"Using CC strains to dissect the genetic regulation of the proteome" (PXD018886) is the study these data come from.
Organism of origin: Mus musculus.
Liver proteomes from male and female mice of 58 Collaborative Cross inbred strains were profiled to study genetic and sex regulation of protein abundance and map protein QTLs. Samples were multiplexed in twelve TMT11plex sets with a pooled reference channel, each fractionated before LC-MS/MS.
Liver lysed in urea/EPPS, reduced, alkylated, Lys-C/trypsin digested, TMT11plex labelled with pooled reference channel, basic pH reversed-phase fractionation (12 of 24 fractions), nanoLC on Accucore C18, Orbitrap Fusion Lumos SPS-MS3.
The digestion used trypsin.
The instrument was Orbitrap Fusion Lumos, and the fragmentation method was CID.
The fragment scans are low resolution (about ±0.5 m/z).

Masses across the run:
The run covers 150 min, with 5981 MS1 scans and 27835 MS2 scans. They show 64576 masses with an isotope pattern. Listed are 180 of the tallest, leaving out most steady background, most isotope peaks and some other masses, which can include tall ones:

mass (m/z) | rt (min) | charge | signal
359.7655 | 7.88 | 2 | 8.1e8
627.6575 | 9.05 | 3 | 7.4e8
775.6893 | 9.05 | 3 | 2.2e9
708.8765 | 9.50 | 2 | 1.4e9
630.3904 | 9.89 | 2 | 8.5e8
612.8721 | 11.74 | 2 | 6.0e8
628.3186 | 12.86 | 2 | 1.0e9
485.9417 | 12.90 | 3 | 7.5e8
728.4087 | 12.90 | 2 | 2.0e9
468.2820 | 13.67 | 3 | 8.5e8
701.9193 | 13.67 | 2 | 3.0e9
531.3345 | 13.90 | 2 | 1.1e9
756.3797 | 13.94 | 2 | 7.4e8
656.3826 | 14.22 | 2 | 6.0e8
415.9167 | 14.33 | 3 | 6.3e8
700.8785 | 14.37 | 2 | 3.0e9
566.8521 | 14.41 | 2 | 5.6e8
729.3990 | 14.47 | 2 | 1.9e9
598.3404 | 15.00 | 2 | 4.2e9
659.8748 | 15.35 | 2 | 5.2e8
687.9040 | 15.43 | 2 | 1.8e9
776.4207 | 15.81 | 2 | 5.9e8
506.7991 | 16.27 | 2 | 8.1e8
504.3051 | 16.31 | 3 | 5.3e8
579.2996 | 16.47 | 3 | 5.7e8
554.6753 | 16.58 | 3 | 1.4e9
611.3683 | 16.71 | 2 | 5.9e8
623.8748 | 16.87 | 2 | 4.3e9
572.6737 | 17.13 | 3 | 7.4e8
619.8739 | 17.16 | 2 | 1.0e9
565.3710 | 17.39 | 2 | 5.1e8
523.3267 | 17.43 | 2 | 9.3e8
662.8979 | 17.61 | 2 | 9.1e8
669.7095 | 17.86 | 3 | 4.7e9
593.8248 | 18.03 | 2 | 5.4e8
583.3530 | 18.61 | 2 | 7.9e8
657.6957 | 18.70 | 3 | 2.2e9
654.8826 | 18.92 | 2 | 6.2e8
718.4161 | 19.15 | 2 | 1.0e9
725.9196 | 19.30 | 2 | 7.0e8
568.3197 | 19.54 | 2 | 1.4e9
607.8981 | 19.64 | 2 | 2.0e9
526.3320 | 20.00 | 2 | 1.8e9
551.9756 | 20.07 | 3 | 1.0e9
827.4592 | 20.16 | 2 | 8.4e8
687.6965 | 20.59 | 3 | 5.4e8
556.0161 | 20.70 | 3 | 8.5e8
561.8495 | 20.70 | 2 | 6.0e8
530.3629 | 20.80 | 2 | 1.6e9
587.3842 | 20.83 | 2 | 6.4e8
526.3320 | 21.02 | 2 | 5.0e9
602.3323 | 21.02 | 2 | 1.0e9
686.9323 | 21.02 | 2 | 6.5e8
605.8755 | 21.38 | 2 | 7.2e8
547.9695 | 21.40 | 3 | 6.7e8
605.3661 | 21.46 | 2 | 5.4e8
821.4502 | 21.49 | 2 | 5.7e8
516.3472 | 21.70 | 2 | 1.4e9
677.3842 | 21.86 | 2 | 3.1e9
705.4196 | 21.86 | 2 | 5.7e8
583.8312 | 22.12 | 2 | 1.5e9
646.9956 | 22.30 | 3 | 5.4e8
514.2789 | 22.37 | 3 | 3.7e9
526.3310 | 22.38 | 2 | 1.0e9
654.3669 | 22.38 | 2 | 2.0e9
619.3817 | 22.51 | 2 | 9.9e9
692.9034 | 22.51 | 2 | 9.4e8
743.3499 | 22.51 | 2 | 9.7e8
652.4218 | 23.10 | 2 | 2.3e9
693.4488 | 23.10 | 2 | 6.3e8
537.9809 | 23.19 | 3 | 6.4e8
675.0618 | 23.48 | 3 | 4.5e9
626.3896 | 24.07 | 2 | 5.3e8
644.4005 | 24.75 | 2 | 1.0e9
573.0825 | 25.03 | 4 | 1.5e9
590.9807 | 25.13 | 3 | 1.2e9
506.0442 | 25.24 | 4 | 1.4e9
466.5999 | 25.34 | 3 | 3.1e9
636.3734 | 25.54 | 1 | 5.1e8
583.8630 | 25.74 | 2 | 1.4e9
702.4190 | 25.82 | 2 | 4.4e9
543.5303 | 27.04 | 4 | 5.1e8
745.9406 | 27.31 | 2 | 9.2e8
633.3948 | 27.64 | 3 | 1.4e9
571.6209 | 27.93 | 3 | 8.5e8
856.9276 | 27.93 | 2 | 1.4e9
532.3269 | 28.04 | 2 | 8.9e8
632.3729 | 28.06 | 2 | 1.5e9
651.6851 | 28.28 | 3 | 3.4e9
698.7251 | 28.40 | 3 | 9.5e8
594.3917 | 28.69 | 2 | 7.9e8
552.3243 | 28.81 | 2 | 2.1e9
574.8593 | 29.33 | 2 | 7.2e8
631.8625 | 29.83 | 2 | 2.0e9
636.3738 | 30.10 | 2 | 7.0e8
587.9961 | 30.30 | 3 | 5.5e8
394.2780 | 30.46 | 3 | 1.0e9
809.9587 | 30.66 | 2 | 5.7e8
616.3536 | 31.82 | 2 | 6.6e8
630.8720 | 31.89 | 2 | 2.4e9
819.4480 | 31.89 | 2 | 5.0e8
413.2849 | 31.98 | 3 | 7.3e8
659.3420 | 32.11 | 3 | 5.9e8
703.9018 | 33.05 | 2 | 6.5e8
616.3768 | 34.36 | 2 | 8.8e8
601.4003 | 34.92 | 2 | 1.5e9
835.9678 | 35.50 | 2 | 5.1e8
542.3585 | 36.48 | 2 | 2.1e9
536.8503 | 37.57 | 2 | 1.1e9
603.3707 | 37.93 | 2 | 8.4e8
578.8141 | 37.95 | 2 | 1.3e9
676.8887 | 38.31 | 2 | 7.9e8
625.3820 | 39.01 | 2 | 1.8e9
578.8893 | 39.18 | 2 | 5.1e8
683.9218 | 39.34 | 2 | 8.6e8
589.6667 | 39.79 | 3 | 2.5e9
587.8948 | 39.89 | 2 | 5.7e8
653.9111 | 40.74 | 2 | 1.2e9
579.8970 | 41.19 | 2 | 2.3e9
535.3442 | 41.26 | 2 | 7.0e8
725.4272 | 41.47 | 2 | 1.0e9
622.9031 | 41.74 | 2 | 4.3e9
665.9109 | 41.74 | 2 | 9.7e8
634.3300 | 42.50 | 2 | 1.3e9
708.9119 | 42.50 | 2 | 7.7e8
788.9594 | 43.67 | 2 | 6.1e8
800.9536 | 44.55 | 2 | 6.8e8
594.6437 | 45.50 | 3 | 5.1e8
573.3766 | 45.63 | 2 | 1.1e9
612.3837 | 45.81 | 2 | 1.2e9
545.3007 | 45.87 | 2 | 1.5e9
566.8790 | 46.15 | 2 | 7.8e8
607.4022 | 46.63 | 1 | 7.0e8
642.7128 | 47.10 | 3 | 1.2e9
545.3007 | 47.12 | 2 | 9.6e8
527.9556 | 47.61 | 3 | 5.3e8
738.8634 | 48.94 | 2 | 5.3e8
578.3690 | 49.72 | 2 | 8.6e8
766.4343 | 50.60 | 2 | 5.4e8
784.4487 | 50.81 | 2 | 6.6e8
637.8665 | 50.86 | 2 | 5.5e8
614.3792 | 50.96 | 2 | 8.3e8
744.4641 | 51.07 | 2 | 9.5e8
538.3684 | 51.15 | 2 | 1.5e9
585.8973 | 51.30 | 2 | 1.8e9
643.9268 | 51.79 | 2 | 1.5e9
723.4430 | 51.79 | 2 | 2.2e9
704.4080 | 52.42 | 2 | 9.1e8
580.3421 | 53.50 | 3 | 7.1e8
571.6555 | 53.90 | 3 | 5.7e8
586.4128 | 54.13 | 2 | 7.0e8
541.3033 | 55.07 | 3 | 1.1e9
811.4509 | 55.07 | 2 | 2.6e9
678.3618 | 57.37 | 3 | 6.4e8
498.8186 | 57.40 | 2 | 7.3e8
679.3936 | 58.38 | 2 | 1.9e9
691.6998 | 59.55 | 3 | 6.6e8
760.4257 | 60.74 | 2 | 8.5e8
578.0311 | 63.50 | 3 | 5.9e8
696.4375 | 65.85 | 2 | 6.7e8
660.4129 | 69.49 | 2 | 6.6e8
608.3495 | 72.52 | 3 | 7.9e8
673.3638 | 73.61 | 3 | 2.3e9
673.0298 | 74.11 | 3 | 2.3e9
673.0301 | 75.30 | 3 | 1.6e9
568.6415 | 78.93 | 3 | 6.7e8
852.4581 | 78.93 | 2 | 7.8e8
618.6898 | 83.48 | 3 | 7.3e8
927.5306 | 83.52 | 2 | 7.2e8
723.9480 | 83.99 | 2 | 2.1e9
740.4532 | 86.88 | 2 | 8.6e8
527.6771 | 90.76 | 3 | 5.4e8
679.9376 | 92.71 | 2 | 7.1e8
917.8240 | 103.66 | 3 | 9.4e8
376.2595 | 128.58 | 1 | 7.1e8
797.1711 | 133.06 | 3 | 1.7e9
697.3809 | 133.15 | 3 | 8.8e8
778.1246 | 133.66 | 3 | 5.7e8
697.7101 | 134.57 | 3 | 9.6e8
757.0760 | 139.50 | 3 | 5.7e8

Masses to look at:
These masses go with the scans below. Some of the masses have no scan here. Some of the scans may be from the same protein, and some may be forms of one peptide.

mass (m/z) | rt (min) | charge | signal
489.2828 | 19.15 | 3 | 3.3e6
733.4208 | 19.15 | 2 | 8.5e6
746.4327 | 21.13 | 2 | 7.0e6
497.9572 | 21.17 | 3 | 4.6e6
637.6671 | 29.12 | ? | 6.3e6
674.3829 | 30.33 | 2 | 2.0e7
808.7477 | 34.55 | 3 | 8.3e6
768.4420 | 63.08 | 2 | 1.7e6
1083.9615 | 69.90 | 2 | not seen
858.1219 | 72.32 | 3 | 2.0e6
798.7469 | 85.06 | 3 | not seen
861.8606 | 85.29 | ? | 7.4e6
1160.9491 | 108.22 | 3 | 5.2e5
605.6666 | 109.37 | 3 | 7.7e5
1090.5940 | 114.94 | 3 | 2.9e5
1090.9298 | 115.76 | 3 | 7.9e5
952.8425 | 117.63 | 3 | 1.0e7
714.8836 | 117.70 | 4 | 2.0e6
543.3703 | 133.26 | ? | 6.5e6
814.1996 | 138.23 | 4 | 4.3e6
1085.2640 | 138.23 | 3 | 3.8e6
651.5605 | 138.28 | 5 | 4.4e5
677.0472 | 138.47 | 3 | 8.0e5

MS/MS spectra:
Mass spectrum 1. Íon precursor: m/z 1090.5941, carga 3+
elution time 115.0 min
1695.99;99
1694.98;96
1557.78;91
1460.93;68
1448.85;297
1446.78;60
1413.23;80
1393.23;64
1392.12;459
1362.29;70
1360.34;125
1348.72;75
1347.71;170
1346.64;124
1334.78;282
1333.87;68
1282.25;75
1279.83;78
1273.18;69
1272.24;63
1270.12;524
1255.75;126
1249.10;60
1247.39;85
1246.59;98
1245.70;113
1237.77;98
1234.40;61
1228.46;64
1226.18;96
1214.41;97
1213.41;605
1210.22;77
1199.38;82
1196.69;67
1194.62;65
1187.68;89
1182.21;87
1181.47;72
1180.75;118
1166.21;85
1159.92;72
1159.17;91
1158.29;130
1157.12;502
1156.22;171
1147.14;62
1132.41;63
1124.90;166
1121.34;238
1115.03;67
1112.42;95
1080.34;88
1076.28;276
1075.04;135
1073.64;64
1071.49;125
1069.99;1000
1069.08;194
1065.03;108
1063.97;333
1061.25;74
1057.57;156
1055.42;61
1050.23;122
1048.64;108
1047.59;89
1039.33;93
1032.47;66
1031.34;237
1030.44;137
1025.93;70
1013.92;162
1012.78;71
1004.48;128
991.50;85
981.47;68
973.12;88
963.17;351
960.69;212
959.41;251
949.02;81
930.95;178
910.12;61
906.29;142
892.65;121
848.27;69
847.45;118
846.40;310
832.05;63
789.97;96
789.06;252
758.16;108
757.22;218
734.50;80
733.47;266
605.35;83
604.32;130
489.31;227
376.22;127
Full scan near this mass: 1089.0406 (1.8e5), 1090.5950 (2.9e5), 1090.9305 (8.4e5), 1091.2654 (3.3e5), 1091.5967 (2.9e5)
Fragment matches:
376.22: y1 +K(+229.16)
489.31: y2 +L
604.32: y3 +D
733.47: y4 +E
846.40: y5 +L
959.41: y6 +L
1030.44: y7 +A
1245.70: y9 +SQ
1346.64: y10 +T
1180.75: y19++
1213.41: b10
789.06: b13++ +M(+15.99)TD
906.29: b15++ +SF
1156.22: b20++
1333.87: b23++ +LLE
1196.69: b10-NH3
1047.59: b18-H2O++
1147.14: b20-H2O++
734.50: y4 isotope
1214.41: b10 isotope
1246.59: y9 isotope
Possible peptides:
1. (+229.16)-RGPTGVITTTM(+15.99)TDSFLTSQALLEDLK(+229.16) [confident, 99%]
Protein: NADPH:adrenodoxin oxidoreductase, mitochondrial (Fdxr, Q61578)

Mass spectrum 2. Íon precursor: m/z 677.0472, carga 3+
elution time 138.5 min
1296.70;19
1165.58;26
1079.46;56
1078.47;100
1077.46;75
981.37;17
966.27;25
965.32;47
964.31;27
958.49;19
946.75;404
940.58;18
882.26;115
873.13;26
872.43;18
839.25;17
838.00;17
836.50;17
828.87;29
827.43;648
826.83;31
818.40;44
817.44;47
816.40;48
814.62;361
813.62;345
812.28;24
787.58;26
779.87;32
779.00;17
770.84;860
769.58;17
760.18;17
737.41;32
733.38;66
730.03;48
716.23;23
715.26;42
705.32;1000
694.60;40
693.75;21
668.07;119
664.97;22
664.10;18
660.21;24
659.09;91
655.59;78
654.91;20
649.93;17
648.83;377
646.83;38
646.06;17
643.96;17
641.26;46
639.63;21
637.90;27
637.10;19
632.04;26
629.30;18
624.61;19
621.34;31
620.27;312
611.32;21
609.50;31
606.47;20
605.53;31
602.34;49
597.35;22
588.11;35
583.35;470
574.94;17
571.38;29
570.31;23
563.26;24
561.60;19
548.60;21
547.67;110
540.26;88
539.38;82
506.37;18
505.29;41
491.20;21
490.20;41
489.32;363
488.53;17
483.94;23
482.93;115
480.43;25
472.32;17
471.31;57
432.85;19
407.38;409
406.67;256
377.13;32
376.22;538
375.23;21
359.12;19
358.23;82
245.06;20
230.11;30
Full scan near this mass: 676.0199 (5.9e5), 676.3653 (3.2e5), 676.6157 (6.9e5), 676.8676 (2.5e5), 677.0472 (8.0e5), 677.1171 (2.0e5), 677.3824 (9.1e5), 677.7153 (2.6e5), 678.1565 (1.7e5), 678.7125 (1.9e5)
Fragment matches:
376.22: y1 +K(+229.16)
489.32: y2 +L
620.27: y3 +M
733.38: y4 +I
646.83: y9++
737.41: b4
547.67: b7++ +PFL
1165.58: b8 +A
583.35: b8++
648.83: b9++ +M
705.32: b10++ +I
770.84: b11++ +M
827.43: b12++ +L
358.23: y1-H2O
471.31: y2-H2O
602.34: y3-H2O
816.40: b5-H2O
377.13: y1 isotope
472.32: y2-H2O isotope
490.20: y2 isotope
621.34: y3 isotope
Possible peptides:
1. (+229.16)-ENTYPFLAMIMLK(+229.16) [confident, 99%]
Protein: FAS-associated factor 2 (Faf2, Q3TDN2)

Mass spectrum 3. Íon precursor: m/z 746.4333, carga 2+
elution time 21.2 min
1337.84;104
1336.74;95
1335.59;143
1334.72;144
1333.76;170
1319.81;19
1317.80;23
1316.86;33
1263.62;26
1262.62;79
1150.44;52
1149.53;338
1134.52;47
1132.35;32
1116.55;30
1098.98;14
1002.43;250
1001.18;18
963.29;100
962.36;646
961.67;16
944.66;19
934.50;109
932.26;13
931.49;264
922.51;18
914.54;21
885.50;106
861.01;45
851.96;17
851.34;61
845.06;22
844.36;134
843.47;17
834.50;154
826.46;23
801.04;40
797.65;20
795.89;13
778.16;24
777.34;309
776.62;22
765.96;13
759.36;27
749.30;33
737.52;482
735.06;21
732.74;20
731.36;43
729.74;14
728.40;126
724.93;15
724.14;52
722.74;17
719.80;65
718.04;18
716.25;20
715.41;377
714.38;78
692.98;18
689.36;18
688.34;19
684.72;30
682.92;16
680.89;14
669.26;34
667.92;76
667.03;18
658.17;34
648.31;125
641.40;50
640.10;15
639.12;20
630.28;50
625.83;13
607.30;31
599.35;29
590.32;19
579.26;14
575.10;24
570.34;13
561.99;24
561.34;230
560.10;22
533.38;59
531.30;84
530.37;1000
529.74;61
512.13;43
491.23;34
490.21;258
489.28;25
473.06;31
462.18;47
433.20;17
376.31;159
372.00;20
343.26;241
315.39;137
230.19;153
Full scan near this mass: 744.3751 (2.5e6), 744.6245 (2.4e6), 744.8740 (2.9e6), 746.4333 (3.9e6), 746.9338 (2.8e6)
Fragment matches:
376.31: y1 +K(+229.16)
530.37: y3 +PG
658.17: y4 +Q
715.41: y5 +G
844.36: y6 +E
931.49: y7 +S
1002.43: y8 +A
1149.53: y9 +F
343.26: b1 +(+229.16)-L
490.21: b2 +F
561.34: b3 +A
648.31: b4 +S
777.34: b5 +E
834.50: b6 +G
962.36: b7 +Q
1116.55: b9 +PG
641.40: y4-NH3
826.46: y6-H2O
914.54: y7-NH3
630.28: b4-H2O
759.36: b5-H2O
315.39: a1
462.18: a2
533.38: a3
934.50: a7
737.52: precursor-H2O++
491.23: b2 isotope
531.30: y3 isotope
716.25: y5 isotope
778.16: b5 isotope
963.29: b7 isotope
1150.44: y9 isotope
Possible peptides:
1. (+229.16)-LFASEGQPGK(+229.16) [confident, 99%]
Protein: Ester hydrolase C11orf54 homolog (Q91V76)

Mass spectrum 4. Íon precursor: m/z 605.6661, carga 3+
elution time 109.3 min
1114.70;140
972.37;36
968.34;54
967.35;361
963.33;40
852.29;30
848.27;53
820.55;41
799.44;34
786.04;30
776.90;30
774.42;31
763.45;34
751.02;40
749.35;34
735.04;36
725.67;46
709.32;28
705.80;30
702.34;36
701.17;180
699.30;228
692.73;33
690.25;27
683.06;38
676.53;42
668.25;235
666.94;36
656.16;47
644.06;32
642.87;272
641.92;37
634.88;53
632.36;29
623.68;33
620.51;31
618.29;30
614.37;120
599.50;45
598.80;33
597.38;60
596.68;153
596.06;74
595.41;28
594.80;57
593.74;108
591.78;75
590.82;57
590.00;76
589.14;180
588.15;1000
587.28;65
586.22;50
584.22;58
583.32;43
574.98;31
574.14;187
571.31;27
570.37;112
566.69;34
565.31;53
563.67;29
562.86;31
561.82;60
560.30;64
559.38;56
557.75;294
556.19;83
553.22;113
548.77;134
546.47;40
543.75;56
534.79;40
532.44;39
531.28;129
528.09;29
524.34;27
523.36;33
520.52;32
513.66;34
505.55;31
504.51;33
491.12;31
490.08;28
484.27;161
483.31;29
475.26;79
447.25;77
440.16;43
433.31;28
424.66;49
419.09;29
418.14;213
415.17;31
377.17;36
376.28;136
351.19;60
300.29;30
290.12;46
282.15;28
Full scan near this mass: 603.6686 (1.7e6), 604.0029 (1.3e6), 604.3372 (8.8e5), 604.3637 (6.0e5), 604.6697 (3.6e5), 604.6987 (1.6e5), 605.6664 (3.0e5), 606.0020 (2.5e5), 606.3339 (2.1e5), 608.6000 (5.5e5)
Fragment matches:
290.12: y2 +DR
418.14: y3 +Q
531.28: y4 +L
588.15: y5 +G
701.17: y6 +L
848.27: y7 +F
963.33: y8 +D
574.14: y10++ +PS
440.16: b2 +(+229.16)-PI
553.22: b3 +L
668.25: b4 +D
852.29: b6 +PS
967.35: b7 +D
484.27: b7++
1114.70: b8 +F
557.75: b8++
614.37: b9++ +L
642.87: b10++ +G
699.30: b11++ +L
548.77: b8-H2O++
419.09: y3 isotope
532.44: y4 isotope
589.14: y5 isotope
702.34: y6 isotope
968.34: b7 isotope
Possible peptides:
1. (+229.16)-PILDPSDFLGLQDR [confident, 99%]
Protein: NADPH:adrenodoxin oxidoreductase, mitochondrial (Fdxr, Q61578)

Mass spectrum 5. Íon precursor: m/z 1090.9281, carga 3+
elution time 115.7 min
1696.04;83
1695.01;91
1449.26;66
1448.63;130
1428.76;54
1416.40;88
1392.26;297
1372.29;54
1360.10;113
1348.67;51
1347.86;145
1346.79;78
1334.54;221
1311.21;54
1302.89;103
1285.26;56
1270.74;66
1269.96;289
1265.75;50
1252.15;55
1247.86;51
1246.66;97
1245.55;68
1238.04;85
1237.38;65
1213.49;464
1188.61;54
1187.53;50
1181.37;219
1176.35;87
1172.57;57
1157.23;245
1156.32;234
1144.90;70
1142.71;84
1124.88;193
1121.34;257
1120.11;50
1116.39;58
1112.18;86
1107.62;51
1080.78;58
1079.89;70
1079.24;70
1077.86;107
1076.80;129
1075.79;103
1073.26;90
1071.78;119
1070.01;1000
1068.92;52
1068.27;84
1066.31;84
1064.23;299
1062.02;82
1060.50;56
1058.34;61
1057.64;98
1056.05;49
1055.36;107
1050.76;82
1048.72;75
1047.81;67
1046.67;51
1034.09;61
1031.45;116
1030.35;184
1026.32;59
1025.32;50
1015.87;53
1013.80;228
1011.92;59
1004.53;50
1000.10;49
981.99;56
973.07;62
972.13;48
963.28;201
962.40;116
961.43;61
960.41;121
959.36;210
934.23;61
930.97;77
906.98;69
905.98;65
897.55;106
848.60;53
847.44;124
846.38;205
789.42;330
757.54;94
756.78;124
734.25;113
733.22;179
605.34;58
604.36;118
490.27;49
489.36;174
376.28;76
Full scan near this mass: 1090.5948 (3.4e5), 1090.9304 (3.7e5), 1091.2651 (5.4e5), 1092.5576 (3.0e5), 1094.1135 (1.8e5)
Fragment matches:
376.28: y1 +K(+229.16)
489.36: y2 +L
604.36: y3 +D
733.22: y4 +E
846.38: y5 +L
959.36: y6 +L
1030.35: y7 +A
1245.55: y9 +SQ
1213.49: b10
905.98: b15++
962.40: b16++ +L
1156.32: b20++
490.27: y2 isotope
605.34: y3 isotope
960.41: y6 isotope
1031.45: y7 isotope
Possible peptides:
1. (+229.16)-RGPTGVITTTM(+15.99)TDSFLTSQALLEDLK(+229.16) as its M+1 isotope [tentative, 60%]
2. (+229.16)-RGPTGVITTTM(+15.99)TDSFLTSQ(+0.98)ALLEDLK(+229.16) [doubtful, 15%]
3. something unlisted [doubtful, 25%]
A deamidated peptide is hard to tell from a heavier isotope of the unmodified one.
Protein: NADPH:adrenodoxin oxidoreductase, mitochondrial (Fdxr, Q61578), if the peptide is right

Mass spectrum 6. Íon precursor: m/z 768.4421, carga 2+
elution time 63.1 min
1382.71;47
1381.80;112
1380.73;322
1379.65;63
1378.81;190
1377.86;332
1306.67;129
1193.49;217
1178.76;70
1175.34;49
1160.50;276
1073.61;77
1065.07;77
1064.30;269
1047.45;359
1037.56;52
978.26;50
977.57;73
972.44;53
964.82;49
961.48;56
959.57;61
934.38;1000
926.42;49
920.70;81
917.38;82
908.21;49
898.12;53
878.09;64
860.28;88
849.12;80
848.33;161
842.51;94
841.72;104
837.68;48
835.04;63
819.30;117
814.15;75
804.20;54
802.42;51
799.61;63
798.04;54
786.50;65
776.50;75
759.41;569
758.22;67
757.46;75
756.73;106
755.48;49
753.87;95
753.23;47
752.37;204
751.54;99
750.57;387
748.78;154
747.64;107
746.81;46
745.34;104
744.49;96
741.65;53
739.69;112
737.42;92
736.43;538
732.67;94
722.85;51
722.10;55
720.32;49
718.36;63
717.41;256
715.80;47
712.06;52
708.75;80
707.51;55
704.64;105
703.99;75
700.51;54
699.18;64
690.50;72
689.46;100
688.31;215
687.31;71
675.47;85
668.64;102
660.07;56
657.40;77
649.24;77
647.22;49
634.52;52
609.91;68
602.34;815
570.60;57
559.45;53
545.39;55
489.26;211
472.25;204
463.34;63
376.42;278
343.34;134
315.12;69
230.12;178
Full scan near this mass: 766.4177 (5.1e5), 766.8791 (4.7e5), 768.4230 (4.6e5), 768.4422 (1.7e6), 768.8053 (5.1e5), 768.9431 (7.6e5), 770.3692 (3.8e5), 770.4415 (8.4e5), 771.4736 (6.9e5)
Fragment matches:
489.26: y2 +LK(+229.16)
602.34: y3 +I
717.41: y4 +D
848.33: y5 +M
977.57: y6 +E
1193.49: y8 +ES
472.25: b2 +(+229.16)-LE
688.31: b4 +SE
819.30: b5 +M
934.38: b6 +D
1047.45: b7 +I
1160.50: b8 +L
315.12: a1
759.41: precursor-H2O++
689.46: b4 isotope
718.36: y4 isotope
Possible peptides:
1. (+229.16)-LESEMDILK(+229.16) [confident, 99%]
Protein: RAB11-binding protein RELCH (Relch, Q148V7)

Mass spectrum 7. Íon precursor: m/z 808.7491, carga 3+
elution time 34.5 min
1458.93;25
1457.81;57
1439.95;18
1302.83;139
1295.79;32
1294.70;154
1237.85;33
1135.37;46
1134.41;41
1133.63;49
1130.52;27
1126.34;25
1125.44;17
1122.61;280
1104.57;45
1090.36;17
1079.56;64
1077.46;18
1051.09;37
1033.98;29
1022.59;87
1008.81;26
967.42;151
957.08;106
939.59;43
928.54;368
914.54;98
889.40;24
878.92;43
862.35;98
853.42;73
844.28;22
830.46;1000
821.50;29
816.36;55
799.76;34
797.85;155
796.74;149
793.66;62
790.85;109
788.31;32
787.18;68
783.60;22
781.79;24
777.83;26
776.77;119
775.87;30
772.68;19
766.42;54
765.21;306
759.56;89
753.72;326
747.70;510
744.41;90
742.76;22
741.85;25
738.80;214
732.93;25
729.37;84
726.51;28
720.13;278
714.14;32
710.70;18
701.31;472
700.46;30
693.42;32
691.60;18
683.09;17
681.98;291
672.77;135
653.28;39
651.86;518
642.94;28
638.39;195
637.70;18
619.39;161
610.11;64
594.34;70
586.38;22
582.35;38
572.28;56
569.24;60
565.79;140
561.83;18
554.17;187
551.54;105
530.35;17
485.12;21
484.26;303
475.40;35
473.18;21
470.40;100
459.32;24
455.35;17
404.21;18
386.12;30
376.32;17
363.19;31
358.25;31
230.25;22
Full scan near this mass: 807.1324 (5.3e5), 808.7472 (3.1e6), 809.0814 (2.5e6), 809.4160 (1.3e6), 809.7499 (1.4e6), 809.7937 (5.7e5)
Fragment matches:
569.24: y6
765.21: y8 +PV
1122.61: y9 +K(+229.16)
619.39: y10++ +D
1294.70: y11 +G
1457.81: y12 +Y
729.37: y12++
797.85: y13++ +H
862.35: y14++ +E
1033.98: y17++ +TLE
358.25: b1 +(+229.16)-Q
459.32: b2 +T
572.28: b3 +L
701.31: b4 +E
967.42: b6 +EH
484.26: b6++
1130.52: b7 +Y
565.79: b7++
594.34: b8++ +G
1302.83: b9 +D
651.86: b9++
878.92: b11++ +K(+229.16)P
928.54: b12++ +V
957.08: b13++ +G
638.39: b13+++
1022.59: b14++ +M
1051.09: b15++ +G
1079.56: b16++ +G
753.72: b17+++ +T
363.19: y4-H2O
554.17: b10+++ or b3-H2O
830.46: b5 or b10++
1295.79: y11 isotope
1458.93: y12 isotope
Possible peptides:
1. (+229.16)-QTLEEHYGDK(+229.16)PVGMGGTF [confident, 99%]
Protein: Ester hydrolase C11orf54 homolog (Q91V76)

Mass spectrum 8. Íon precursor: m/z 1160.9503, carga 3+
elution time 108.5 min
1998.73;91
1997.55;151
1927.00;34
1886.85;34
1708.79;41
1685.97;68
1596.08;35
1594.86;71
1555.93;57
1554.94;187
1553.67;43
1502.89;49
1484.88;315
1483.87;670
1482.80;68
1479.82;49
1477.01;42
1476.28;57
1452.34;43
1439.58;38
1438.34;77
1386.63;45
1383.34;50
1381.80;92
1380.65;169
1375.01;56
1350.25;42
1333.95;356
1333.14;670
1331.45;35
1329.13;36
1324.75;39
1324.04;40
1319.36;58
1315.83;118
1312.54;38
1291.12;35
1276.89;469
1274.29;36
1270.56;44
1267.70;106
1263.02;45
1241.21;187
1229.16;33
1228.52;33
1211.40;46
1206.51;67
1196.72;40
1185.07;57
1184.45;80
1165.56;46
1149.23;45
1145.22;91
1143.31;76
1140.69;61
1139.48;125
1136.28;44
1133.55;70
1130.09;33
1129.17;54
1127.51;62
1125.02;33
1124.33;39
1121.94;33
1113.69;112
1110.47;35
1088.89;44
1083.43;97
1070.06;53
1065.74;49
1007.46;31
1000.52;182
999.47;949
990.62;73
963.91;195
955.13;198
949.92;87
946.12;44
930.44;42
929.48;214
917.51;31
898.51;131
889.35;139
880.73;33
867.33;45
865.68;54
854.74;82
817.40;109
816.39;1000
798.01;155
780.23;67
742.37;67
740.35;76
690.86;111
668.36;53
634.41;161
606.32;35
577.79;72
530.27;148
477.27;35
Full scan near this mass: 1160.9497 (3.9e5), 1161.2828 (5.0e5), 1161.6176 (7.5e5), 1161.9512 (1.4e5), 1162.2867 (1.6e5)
Fragment matches:
477.27: y2 +TK(+229.16)
606.32: y3 +E
816.39: y5 +PL
929.48: y6 +L
1113.69: y8 +LA
1315.83: y10 +SD
1386.63: y11 +A
1483.87: y12 +P
1554.94: y13 +A
1685.97: y14 +M
1886.85: y16 +NS
1476.28: y26++
530.27: b3 +(+229.16)-NAD
780.23: b5 +LH
867.33: b6 +S
634.41: b10++
1380.65: b11 +I
690.86: b11++
1479.82: b12 +V
1594.86: b13 +D
798.01: b13++
1708.79: b14 +N
854.74: b14++
898.51: b15++ +S
1927.00: b16 +M
963.91: b16++
999.47: b17++ +A
1083.43: b19++ +PA
1241.21: b22++ +SDL
1276.89: b23++ +A
1333.14: b24++ +L
1438.34: b26++ +PL
1502.89: b27++ +E
1007.46: b8-H2O
889.35: b15-H2O++
955.13: b16-H2O++
1267.70: b10 or b23-H2O++
817.40: y5 isotope
930.44: y6 isotope
1484.88: y12 isotope
1555.93: y13 isotope
Possible peptides:
1. (+229.16)-NADLHSGTELIVDNSMAPASDLALPLETK(+229.16) [confident, 99%]
Protein: Microtubule-associated protein 4 (Map4, P27546)

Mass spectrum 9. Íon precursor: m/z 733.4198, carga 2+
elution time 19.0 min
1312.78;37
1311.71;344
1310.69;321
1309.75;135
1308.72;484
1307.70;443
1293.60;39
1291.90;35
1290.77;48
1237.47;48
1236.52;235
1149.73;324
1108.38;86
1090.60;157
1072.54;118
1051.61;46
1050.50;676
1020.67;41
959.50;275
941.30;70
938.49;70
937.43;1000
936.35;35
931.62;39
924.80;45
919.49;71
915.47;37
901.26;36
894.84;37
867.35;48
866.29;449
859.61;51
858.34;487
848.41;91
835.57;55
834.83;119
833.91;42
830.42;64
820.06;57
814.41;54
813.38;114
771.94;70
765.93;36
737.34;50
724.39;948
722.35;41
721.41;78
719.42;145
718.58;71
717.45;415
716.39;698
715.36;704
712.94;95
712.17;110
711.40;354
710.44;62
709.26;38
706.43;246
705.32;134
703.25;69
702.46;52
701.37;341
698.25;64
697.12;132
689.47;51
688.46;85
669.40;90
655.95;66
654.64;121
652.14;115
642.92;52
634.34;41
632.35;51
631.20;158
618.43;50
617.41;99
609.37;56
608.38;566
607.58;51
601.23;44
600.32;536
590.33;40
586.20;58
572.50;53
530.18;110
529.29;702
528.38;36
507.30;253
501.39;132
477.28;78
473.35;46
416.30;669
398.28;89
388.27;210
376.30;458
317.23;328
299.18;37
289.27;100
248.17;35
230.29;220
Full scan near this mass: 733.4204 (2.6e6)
Fragment matches:
376.30: y1 +K(+229.16)
507.30: y2 +M
608.38: y3 +T
737.34: y4 +E
866.29: y5 +E
937.43: y6 +A
1050.50: y7 +I
1149.73: y8 +V
317.23: b1 +(+229.16)-S
416.30: b2 +V
529.29: b3 +I
600.32: b4 +A
858.34: b6 +EE
959.50: b7 +T
1090.60: b8 +M
590.33: y3-H2O
719.42: y4-H2O
848.41: y5-H2O
919.49: y6-H2O
398.28: b2-H2O
711.40: b5-H2O
1072.54: b8-H2O
289.27: a1
388.27: a2
501.39: a3
830.42: a6
724.39: precursor-H2O++
530.18: b3 isotope
601.23: b4 isotope
609.37: y3 isotope
867.35: y5 isotope
938.49: y6 isotope
1051.61: y7 isotope
Possible peptides:
1. (+229.16)-SVIAEETMK(+229.16) [confident, 99%]
Protein: Solute carrier organic anion transporter family member 2A1 (Slco2a1, Q9EPT5)

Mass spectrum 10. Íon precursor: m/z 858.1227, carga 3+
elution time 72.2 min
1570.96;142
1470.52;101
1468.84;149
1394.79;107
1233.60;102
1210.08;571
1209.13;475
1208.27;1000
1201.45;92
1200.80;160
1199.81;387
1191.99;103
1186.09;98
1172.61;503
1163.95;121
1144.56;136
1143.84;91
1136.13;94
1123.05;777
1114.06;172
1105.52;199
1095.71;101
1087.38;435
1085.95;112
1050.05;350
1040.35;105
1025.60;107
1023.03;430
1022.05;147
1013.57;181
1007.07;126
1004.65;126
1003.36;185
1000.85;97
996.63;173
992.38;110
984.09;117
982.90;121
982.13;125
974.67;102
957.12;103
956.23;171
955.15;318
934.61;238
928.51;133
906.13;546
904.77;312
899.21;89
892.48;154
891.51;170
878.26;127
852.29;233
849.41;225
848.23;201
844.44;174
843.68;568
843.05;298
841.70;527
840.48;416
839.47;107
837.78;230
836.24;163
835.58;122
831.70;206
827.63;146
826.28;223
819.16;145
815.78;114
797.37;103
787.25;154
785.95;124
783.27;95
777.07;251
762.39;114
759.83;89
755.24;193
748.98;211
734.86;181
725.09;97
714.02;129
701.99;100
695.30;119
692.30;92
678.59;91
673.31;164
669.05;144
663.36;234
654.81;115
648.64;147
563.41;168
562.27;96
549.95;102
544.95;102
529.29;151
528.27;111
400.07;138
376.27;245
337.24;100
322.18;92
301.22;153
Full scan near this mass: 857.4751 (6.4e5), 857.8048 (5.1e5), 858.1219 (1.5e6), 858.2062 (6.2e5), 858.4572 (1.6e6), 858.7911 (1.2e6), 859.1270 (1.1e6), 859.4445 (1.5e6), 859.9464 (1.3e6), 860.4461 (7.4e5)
Fragment matches:
376.27: y1 +K(+229.16)
562.27: y3 +SV
663.36: y4 +T
891.51: y6 +EV
1468.84: y11
734.86: y11++
1087.38: y17++
1123.05: y18++ +A
529.29: b3 +(+229.16)-VAE
841.70: b13++
906.13: b14++ +E
301.22: a1
762.39: y5 or a5
852.29: precursor-H2O+++
Possible peptides:
1. (+229.16)-VAEFNNVTPLSEEEVTSVK(+229.16) and a sodium ion in place of a proton (+21.982 Da), position not fixed by the fragments [fairly confident, 90%]
Protein: Microtubule-associated protein 4 (Map4, P27546)

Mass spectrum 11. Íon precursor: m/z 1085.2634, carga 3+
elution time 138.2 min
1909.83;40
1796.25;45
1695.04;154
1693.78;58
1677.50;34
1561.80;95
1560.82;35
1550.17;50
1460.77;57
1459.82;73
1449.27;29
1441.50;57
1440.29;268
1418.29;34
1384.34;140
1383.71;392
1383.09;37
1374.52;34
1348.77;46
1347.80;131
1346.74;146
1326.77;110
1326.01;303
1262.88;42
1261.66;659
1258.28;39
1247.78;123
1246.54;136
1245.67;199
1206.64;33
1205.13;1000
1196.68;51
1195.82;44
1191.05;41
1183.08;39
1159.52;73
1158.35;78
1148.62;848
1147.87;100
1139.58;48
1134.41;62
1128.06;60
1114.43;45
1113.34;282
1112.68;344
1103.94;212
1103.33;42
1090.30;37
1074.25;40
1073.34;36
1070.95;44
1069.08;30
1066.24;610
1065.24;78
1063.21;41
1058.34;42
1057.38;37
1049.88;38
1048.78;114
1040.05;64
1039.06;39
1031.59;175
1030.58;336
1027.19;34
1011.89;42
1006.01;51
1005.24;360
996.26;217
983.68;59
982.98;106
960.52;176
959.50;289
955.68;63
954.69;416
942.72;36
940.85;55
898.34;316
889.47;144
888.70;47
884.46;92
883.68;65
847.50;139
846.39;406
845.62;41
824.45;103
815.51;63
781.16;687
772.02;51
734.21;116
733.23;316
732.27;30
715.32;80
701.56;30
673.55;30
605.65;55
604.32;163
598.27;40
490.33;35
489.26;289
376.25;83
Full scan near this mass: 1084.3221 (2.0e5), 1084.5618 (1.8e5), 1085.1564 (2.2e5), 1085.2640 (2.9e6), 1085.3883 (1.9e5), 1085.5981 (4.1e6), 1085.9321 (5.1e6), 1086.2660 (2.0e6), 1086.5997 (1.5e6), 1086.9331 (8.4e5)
Against scan 1, the neutral mass is about 15.99 Da lighter. Shared peaks include that scan's y2, y3, y4, y5, y6, y7, y9 and y10. Moved by the same mass, divided by the ion's charge: scan 1's b13++ to 781.16, b15++ to 898.34, b20++ to 1147.87, b23++ to 1326.01.
Fragment matches:
376.25: y1 +K(+229.16)
489.26: y2 +L
604.32: y3 +D
733.23: y4 +E
846.39: y5 +L
959.50: y6 +L
1030.58: y7 +A
1245.67: y9 +SQ
1346.74: y10 +T
1459.82: y11 +L
1693.78: y13 +SF
1909.83: y15 +TD
1560.82: b13
781.16: b13++
824.45: b14++ +S
898.34: b15++ +F
954.69: b16++ +L
1005.24: b17++ +T
1048.78: b18++ +S
1147.87: b20++ +QA
1205.13: b21++ +L
1261.66: b22++ +L
1326.01: b23++ +E
1383.71: b24++ +D
715.32: y4-H2O
996.26: b17-H2O++ or b17-NH3++
1103.94: b19-H2O++ or b19-NH3++
1112.68: b19++ or b9
490.33: y2 isotope
734.21: y4 isotope
960.52: y6 isotope
1031.59: y7 isotope
1246.54: y9 isotope
1347.80: y10 isotope
1460.77: y11 isotope
Possible peptides:
1. (+229.16)-RGPTGVITTTMTDSFLTSQALLEDLK(+229.16) [confident, 99%]
Protein: NADPH:adrenodoxin oxidoreductase, mitochondrial (Fdxr, Q61578)

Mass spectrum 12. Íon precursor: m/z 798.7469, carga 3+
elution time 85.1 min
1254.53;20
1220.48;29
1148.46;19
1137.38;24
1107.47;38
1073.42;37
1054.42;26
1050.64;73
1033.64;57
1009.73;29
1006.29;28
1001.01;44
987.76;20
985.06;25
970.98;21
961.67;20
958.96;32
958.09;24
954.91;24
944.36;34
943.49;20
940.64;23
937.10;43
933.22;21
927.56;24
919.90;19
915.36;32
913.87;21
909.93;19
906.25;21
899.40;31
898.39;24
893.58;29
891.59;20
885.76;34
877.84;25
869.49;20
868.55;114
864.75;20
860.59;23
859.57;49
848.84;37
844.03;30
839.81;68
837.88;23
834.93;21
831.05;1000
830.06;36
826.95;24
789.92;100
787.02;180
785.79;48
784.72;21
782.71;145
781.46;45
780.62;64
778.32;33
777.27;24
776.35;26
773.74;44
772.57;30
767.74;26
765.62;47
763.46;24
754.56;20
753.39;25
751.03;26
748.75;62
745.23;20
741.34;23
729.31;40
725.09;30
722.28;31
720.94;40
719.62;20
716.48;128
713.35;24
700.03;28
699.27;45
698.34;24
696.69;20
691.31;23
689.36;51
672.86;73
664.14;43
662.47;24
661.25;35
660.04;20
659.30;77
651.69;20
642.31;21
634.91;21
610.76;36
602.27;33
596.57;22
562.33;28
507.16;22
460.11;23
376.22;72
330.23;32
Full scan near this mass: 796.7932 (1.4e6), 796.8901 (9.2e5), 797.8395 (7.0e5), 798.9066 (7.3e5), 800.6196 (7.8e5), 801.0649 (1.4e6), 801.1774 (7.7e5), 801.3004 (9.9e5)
Fragment matches:
562.33: y2 +WK(+229.16)
659.30: y3 +P
716.48: y4 +G
1073.42: y7 +DQN
1107.47: b10
782.71: b14++
868.55: b16++ +NG
831.05: b15-H2O++
Possible peptides:
1. HMGPLNTWIGLTDQNGPWK(+229.16) [confident, 99%]
Protein: Asialoglycoprotein receptor 1 (Asgr1, P34927)

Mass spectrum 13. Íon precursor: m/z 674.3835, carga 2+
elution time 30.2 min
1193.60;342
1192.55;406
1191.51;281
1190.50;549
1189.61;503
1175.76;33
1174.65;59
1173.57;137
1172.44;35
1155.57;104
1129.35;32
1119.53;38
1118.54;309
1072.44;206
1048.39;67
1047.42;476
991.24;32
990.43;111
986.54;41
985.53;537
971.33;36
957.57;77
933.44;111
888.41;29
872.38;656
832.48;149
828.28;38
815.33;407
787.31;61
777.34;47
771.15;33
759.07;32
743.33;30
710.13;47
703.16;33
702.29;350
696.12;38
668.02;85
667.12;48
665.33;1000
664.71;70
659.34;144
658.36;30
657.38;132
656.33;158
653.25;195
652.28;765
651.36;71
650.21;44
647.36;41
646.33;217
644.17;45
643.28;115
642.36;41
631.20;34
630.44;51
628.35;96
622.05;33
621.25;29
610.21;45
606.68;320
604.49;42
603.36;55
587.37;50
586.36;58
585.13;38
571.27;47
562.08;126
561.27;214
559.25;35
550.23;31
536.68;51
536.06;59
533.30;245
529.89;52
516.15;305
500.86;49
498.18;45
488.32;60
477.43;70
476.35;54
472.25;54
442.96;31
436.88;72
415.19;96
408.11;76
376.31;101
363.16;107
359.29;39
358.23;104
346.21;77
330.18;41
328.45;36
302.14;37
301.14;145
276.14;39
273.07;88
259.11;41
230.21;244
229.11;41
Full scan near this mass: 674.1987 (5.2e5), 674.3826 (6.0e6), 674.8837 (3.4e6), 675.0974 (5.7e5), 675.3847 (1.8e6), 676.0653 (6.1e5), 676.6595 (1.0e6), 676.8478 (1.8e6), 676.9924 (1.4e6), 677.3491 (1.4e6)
Fragment matches:
276.14: y2 +TR
363.16: y3 +S
533.30: y5 +GI
646.33: y6 +L
832.48: y7 +W
933.44: y8 +T
990.43: y9 +G
1047.42: y10 +G
301.14: b1 +(+229.16)-A
358.23: b2 +G
415.19: b3 +G
516.15: b4 +T
702.29: b5 +W
815.33: b6 +L
872.38: b7 +G
985.53: b8 +I
1072.44: b9 +S
1173.57: b10 +T
628.35: y6-H2O
498.18: b4-H2O
1155.57: b10-H2O
273.07: a1
330.18: a2
488.32: a4
665.33: precursor-H2O++
647.36: y6 isotope
703.16: b5 isotope
986.54: b8 isotope
991.24: y9 isotope
1048.39: y10 isotope
1174.65: b10 isotope
Possible peptides:
1. (+229.16)-AGGTWLGISTR [confident, 99%]
Protein: Transport and Golgi organization 2 homolog (Tango2, P54797)

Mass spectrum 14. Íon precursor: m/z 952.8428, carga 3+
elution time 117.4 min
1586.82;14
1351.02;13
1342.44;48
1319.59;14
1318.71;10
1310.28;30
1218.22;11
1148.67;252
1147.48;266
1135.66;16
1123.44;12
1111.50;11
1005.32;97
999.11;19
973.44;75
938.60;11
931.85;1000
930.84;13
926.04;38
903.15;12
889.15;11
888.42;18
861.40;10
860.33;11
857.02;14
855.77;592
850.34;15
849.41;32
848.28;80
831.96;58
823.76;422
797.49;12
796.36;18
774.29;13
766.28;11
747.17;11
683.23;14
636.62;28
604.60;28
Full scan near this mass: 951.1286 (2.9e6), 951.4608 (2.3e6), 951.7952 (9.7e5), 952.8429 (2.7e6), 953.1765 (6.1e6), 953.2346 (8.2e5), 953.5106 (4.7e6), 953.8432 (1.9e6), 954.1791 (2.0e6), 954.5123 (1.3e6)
Fragment matches:
848.28: y7
1147.48: y10 +PSD
636.62: b9++
855.77: b13++
1005.32: b16++ +PSD
849.41: y7 isotope
Possible peptides:
1. (+229.16)-EM(+15.99)IQLPGTRPILDPSDFLGLQDR [fairly confident, 90%]
Protein: NADPH:adrenodoxin oxidoreductase, mitochondrial (Fdxr, Q61578)

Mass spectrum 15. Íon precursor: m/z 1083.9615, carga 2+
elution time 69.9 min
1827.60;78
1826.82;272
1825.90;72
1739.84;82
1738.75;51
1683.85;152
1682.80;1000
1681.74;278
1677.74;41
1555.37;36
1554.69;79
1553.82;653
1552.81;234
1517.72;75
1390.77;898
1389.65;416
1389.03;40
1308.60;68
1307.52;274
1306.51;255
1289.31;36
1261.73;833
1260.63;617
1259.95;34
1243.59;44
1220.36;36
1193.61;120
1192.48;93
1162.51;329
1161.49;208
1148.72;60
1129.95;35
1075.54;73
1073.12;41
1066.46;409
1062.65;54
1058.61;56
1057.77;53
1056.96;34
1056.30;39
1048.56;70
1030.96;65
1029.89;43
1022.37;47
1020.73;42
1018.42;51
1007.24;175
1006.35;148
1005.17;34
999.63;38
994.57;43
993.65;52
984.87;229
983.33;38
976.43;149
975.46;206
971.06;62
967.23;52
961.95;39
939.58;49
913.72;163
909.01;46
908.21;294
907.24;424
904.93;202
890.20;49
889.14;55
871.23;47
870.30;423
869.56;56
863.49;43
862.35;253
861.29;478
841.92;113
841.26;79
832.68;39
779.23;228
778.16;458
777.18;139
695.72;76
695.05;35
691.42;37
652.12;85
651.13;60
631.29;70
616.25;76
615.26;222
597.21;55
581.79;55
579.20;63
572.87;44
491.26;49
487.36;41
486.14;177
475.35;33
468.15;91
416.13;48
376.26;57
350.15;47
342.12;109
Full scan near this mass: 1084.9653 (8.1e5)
Fragment matches:
342.12: y2 +C(+57.02)Y
486.14: y4 +GS
615.26: y5 +E
778.16: y6 +Y
907.24: y7 +E
1006.35: y8 +V
1192.48: y9 +W
1306.51: y10 +N
491.26: b2 +(+229.16)-TC(+57.02)
861.29: b5 +C(+57.02)PI
975.46: b6 +N
1161.49: b7 +W
1260.63: b8 +V
1389.65: b9 +E
1552.81: b10 +Y
1681.74: b11 +E
1738.75: b12 +G
1825.90: b13 +S
468.15: y4-H2O
597.21: y5-H2O
1243.59: b8-NH3
616.25: y5 isotope
779.23: y6 isotope
862.35: b5 isotope
908.21: y7 isotope
976.43: b6 isotope
Possible peptides:
1. (+229.16)-TC(+57.02)C(+57.02)PINWVEYEGSC(+57.02)Y [confident, 99%]
Protein: Asialoglycoprotein receptor 1 (Asgr1, P34927)

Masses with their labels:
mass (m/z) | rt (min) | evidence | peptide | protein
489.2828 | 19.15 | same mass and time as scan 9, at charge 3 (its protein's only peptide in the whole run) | (+229.16)-SVIAEETMK(+229.16) | Slco2a1 (rests on one peptide)
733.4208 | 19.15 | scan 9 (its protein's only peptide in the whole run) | (+229.16)-SVIAEETMK(+229.16) | Slco2a1 (rests on one peptide)
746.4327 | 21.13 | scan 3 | (+229.16)-LFASEGQPGK(+229.16) | Ester hydrolase C11orf54 homolog (Q91V76)
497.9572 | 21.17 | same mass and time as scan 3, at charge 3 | (+229.16)-LFASEGQPGK(+229.16) | Ester hydrolase C11orf54 homolog (Q91V76)
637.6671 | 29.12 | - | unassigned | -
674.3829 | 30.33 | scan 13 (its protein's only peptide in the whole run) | (+229.16)-AGGTWLGISTR | Tango2 (rests on one peptide)
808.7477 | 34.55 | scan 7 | (+229.16)-QTLEEHYGDK(+229.16)PVGMGGTF | Ester hydrolase C11orf54 homolog (Q91V76)
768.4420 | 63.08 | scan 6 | (+229.16)-LESEMDILK(+229.16) | Relch
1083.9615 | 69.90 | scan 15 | (+229.16)-TC(+57.02)C(+57.02)PINWVEYEGSC(+57.02)Y | Asgr1
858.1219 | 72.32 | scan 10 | (+229.16)-VAEFNNVTPLSEEEVTSVK(+229.16), carrying a sodium ion in place of a proton (+21.982 Da) at an undetermined site | Map4
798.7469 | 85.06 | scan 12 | HMGPLNTWIGLTDQNGPWK(+229.16) | Asgr1
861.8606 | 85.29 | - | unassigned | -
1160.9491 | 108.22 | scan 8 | (+229.16)-NADLHSGTELIVDNSMAPASDLALPLETK(+229.16) | Map4
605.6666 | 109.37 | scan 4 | (+229.16)-PILDPSDFLGLQDR | Fdxr
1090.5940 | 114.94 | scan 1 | (+229.16)-RGPTGVITTTM(+15.99)TDSFLTSQALLEDLK(+229.16) | Fdxr
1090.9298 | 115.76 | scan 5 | (+229.16)-RGPTGVITTTM(+15.99)TDSFLTSQALLEDLK(+229.16) as its M+1 isotope (uncertain) | Fdxr, if the peptide is right
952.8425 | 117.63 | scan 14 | (+229.16)-EM(+15.99)IQLPGTRPILDPSDFLGLQDR | Fdxr
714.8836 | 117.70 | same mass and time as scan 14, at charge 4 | (+229.16)-EM(+15.99)IQLPGTRPILDPSDFLGLQDR | Fdxr
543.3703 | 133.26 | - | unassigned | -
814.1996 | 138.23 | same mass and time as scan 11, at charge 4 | (+229.16)-RGPTGVITTTMTDSFLTSQALLEDLK(+229.16) | Fdxr
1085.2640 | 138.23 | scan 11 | (+229.16)-RGPTGVITTTMTDSFLTSQALLEDLK(+229.16) | Fdxr
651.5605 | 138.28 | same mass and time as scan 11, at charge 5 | (+229.16)-RGPTGVITTTMTDSFLTSQALLEDLK(+229.16) | Fdxr
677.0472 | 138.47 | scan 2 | (+229.16)-ENTYPFLAMIMLK(+229.16) | Faf2

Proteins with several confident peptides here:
- Scans 1, 4, 11 and 14: 3 peptides of NADPH:adrenodoxin oxidoreductase, mitochondrial (Fdxr, Q61578). These scans cover residues 246-268 and 404-429 of its 494 residues. Scan 5 may belong here too.
- Scans 3 and 7: 2 peptides of Ester hydrolase C11orf54 homolog (Q91V76). These scans cover residues 160-169 and 190-207 of its 315 residues.
- Scans 8 and 10: 2 peptides of Microtubule-associated protein 4 (Map4, P27546). These scans cover residues 496-514 and 529-557 of its 1125 residues.
- Scans 12 and 15: 2 peptides of Asialoglycoprotein receptor 1 (Asgr1, P34927). These scans cover residues 151-165 and 203-221 of its 284 residues.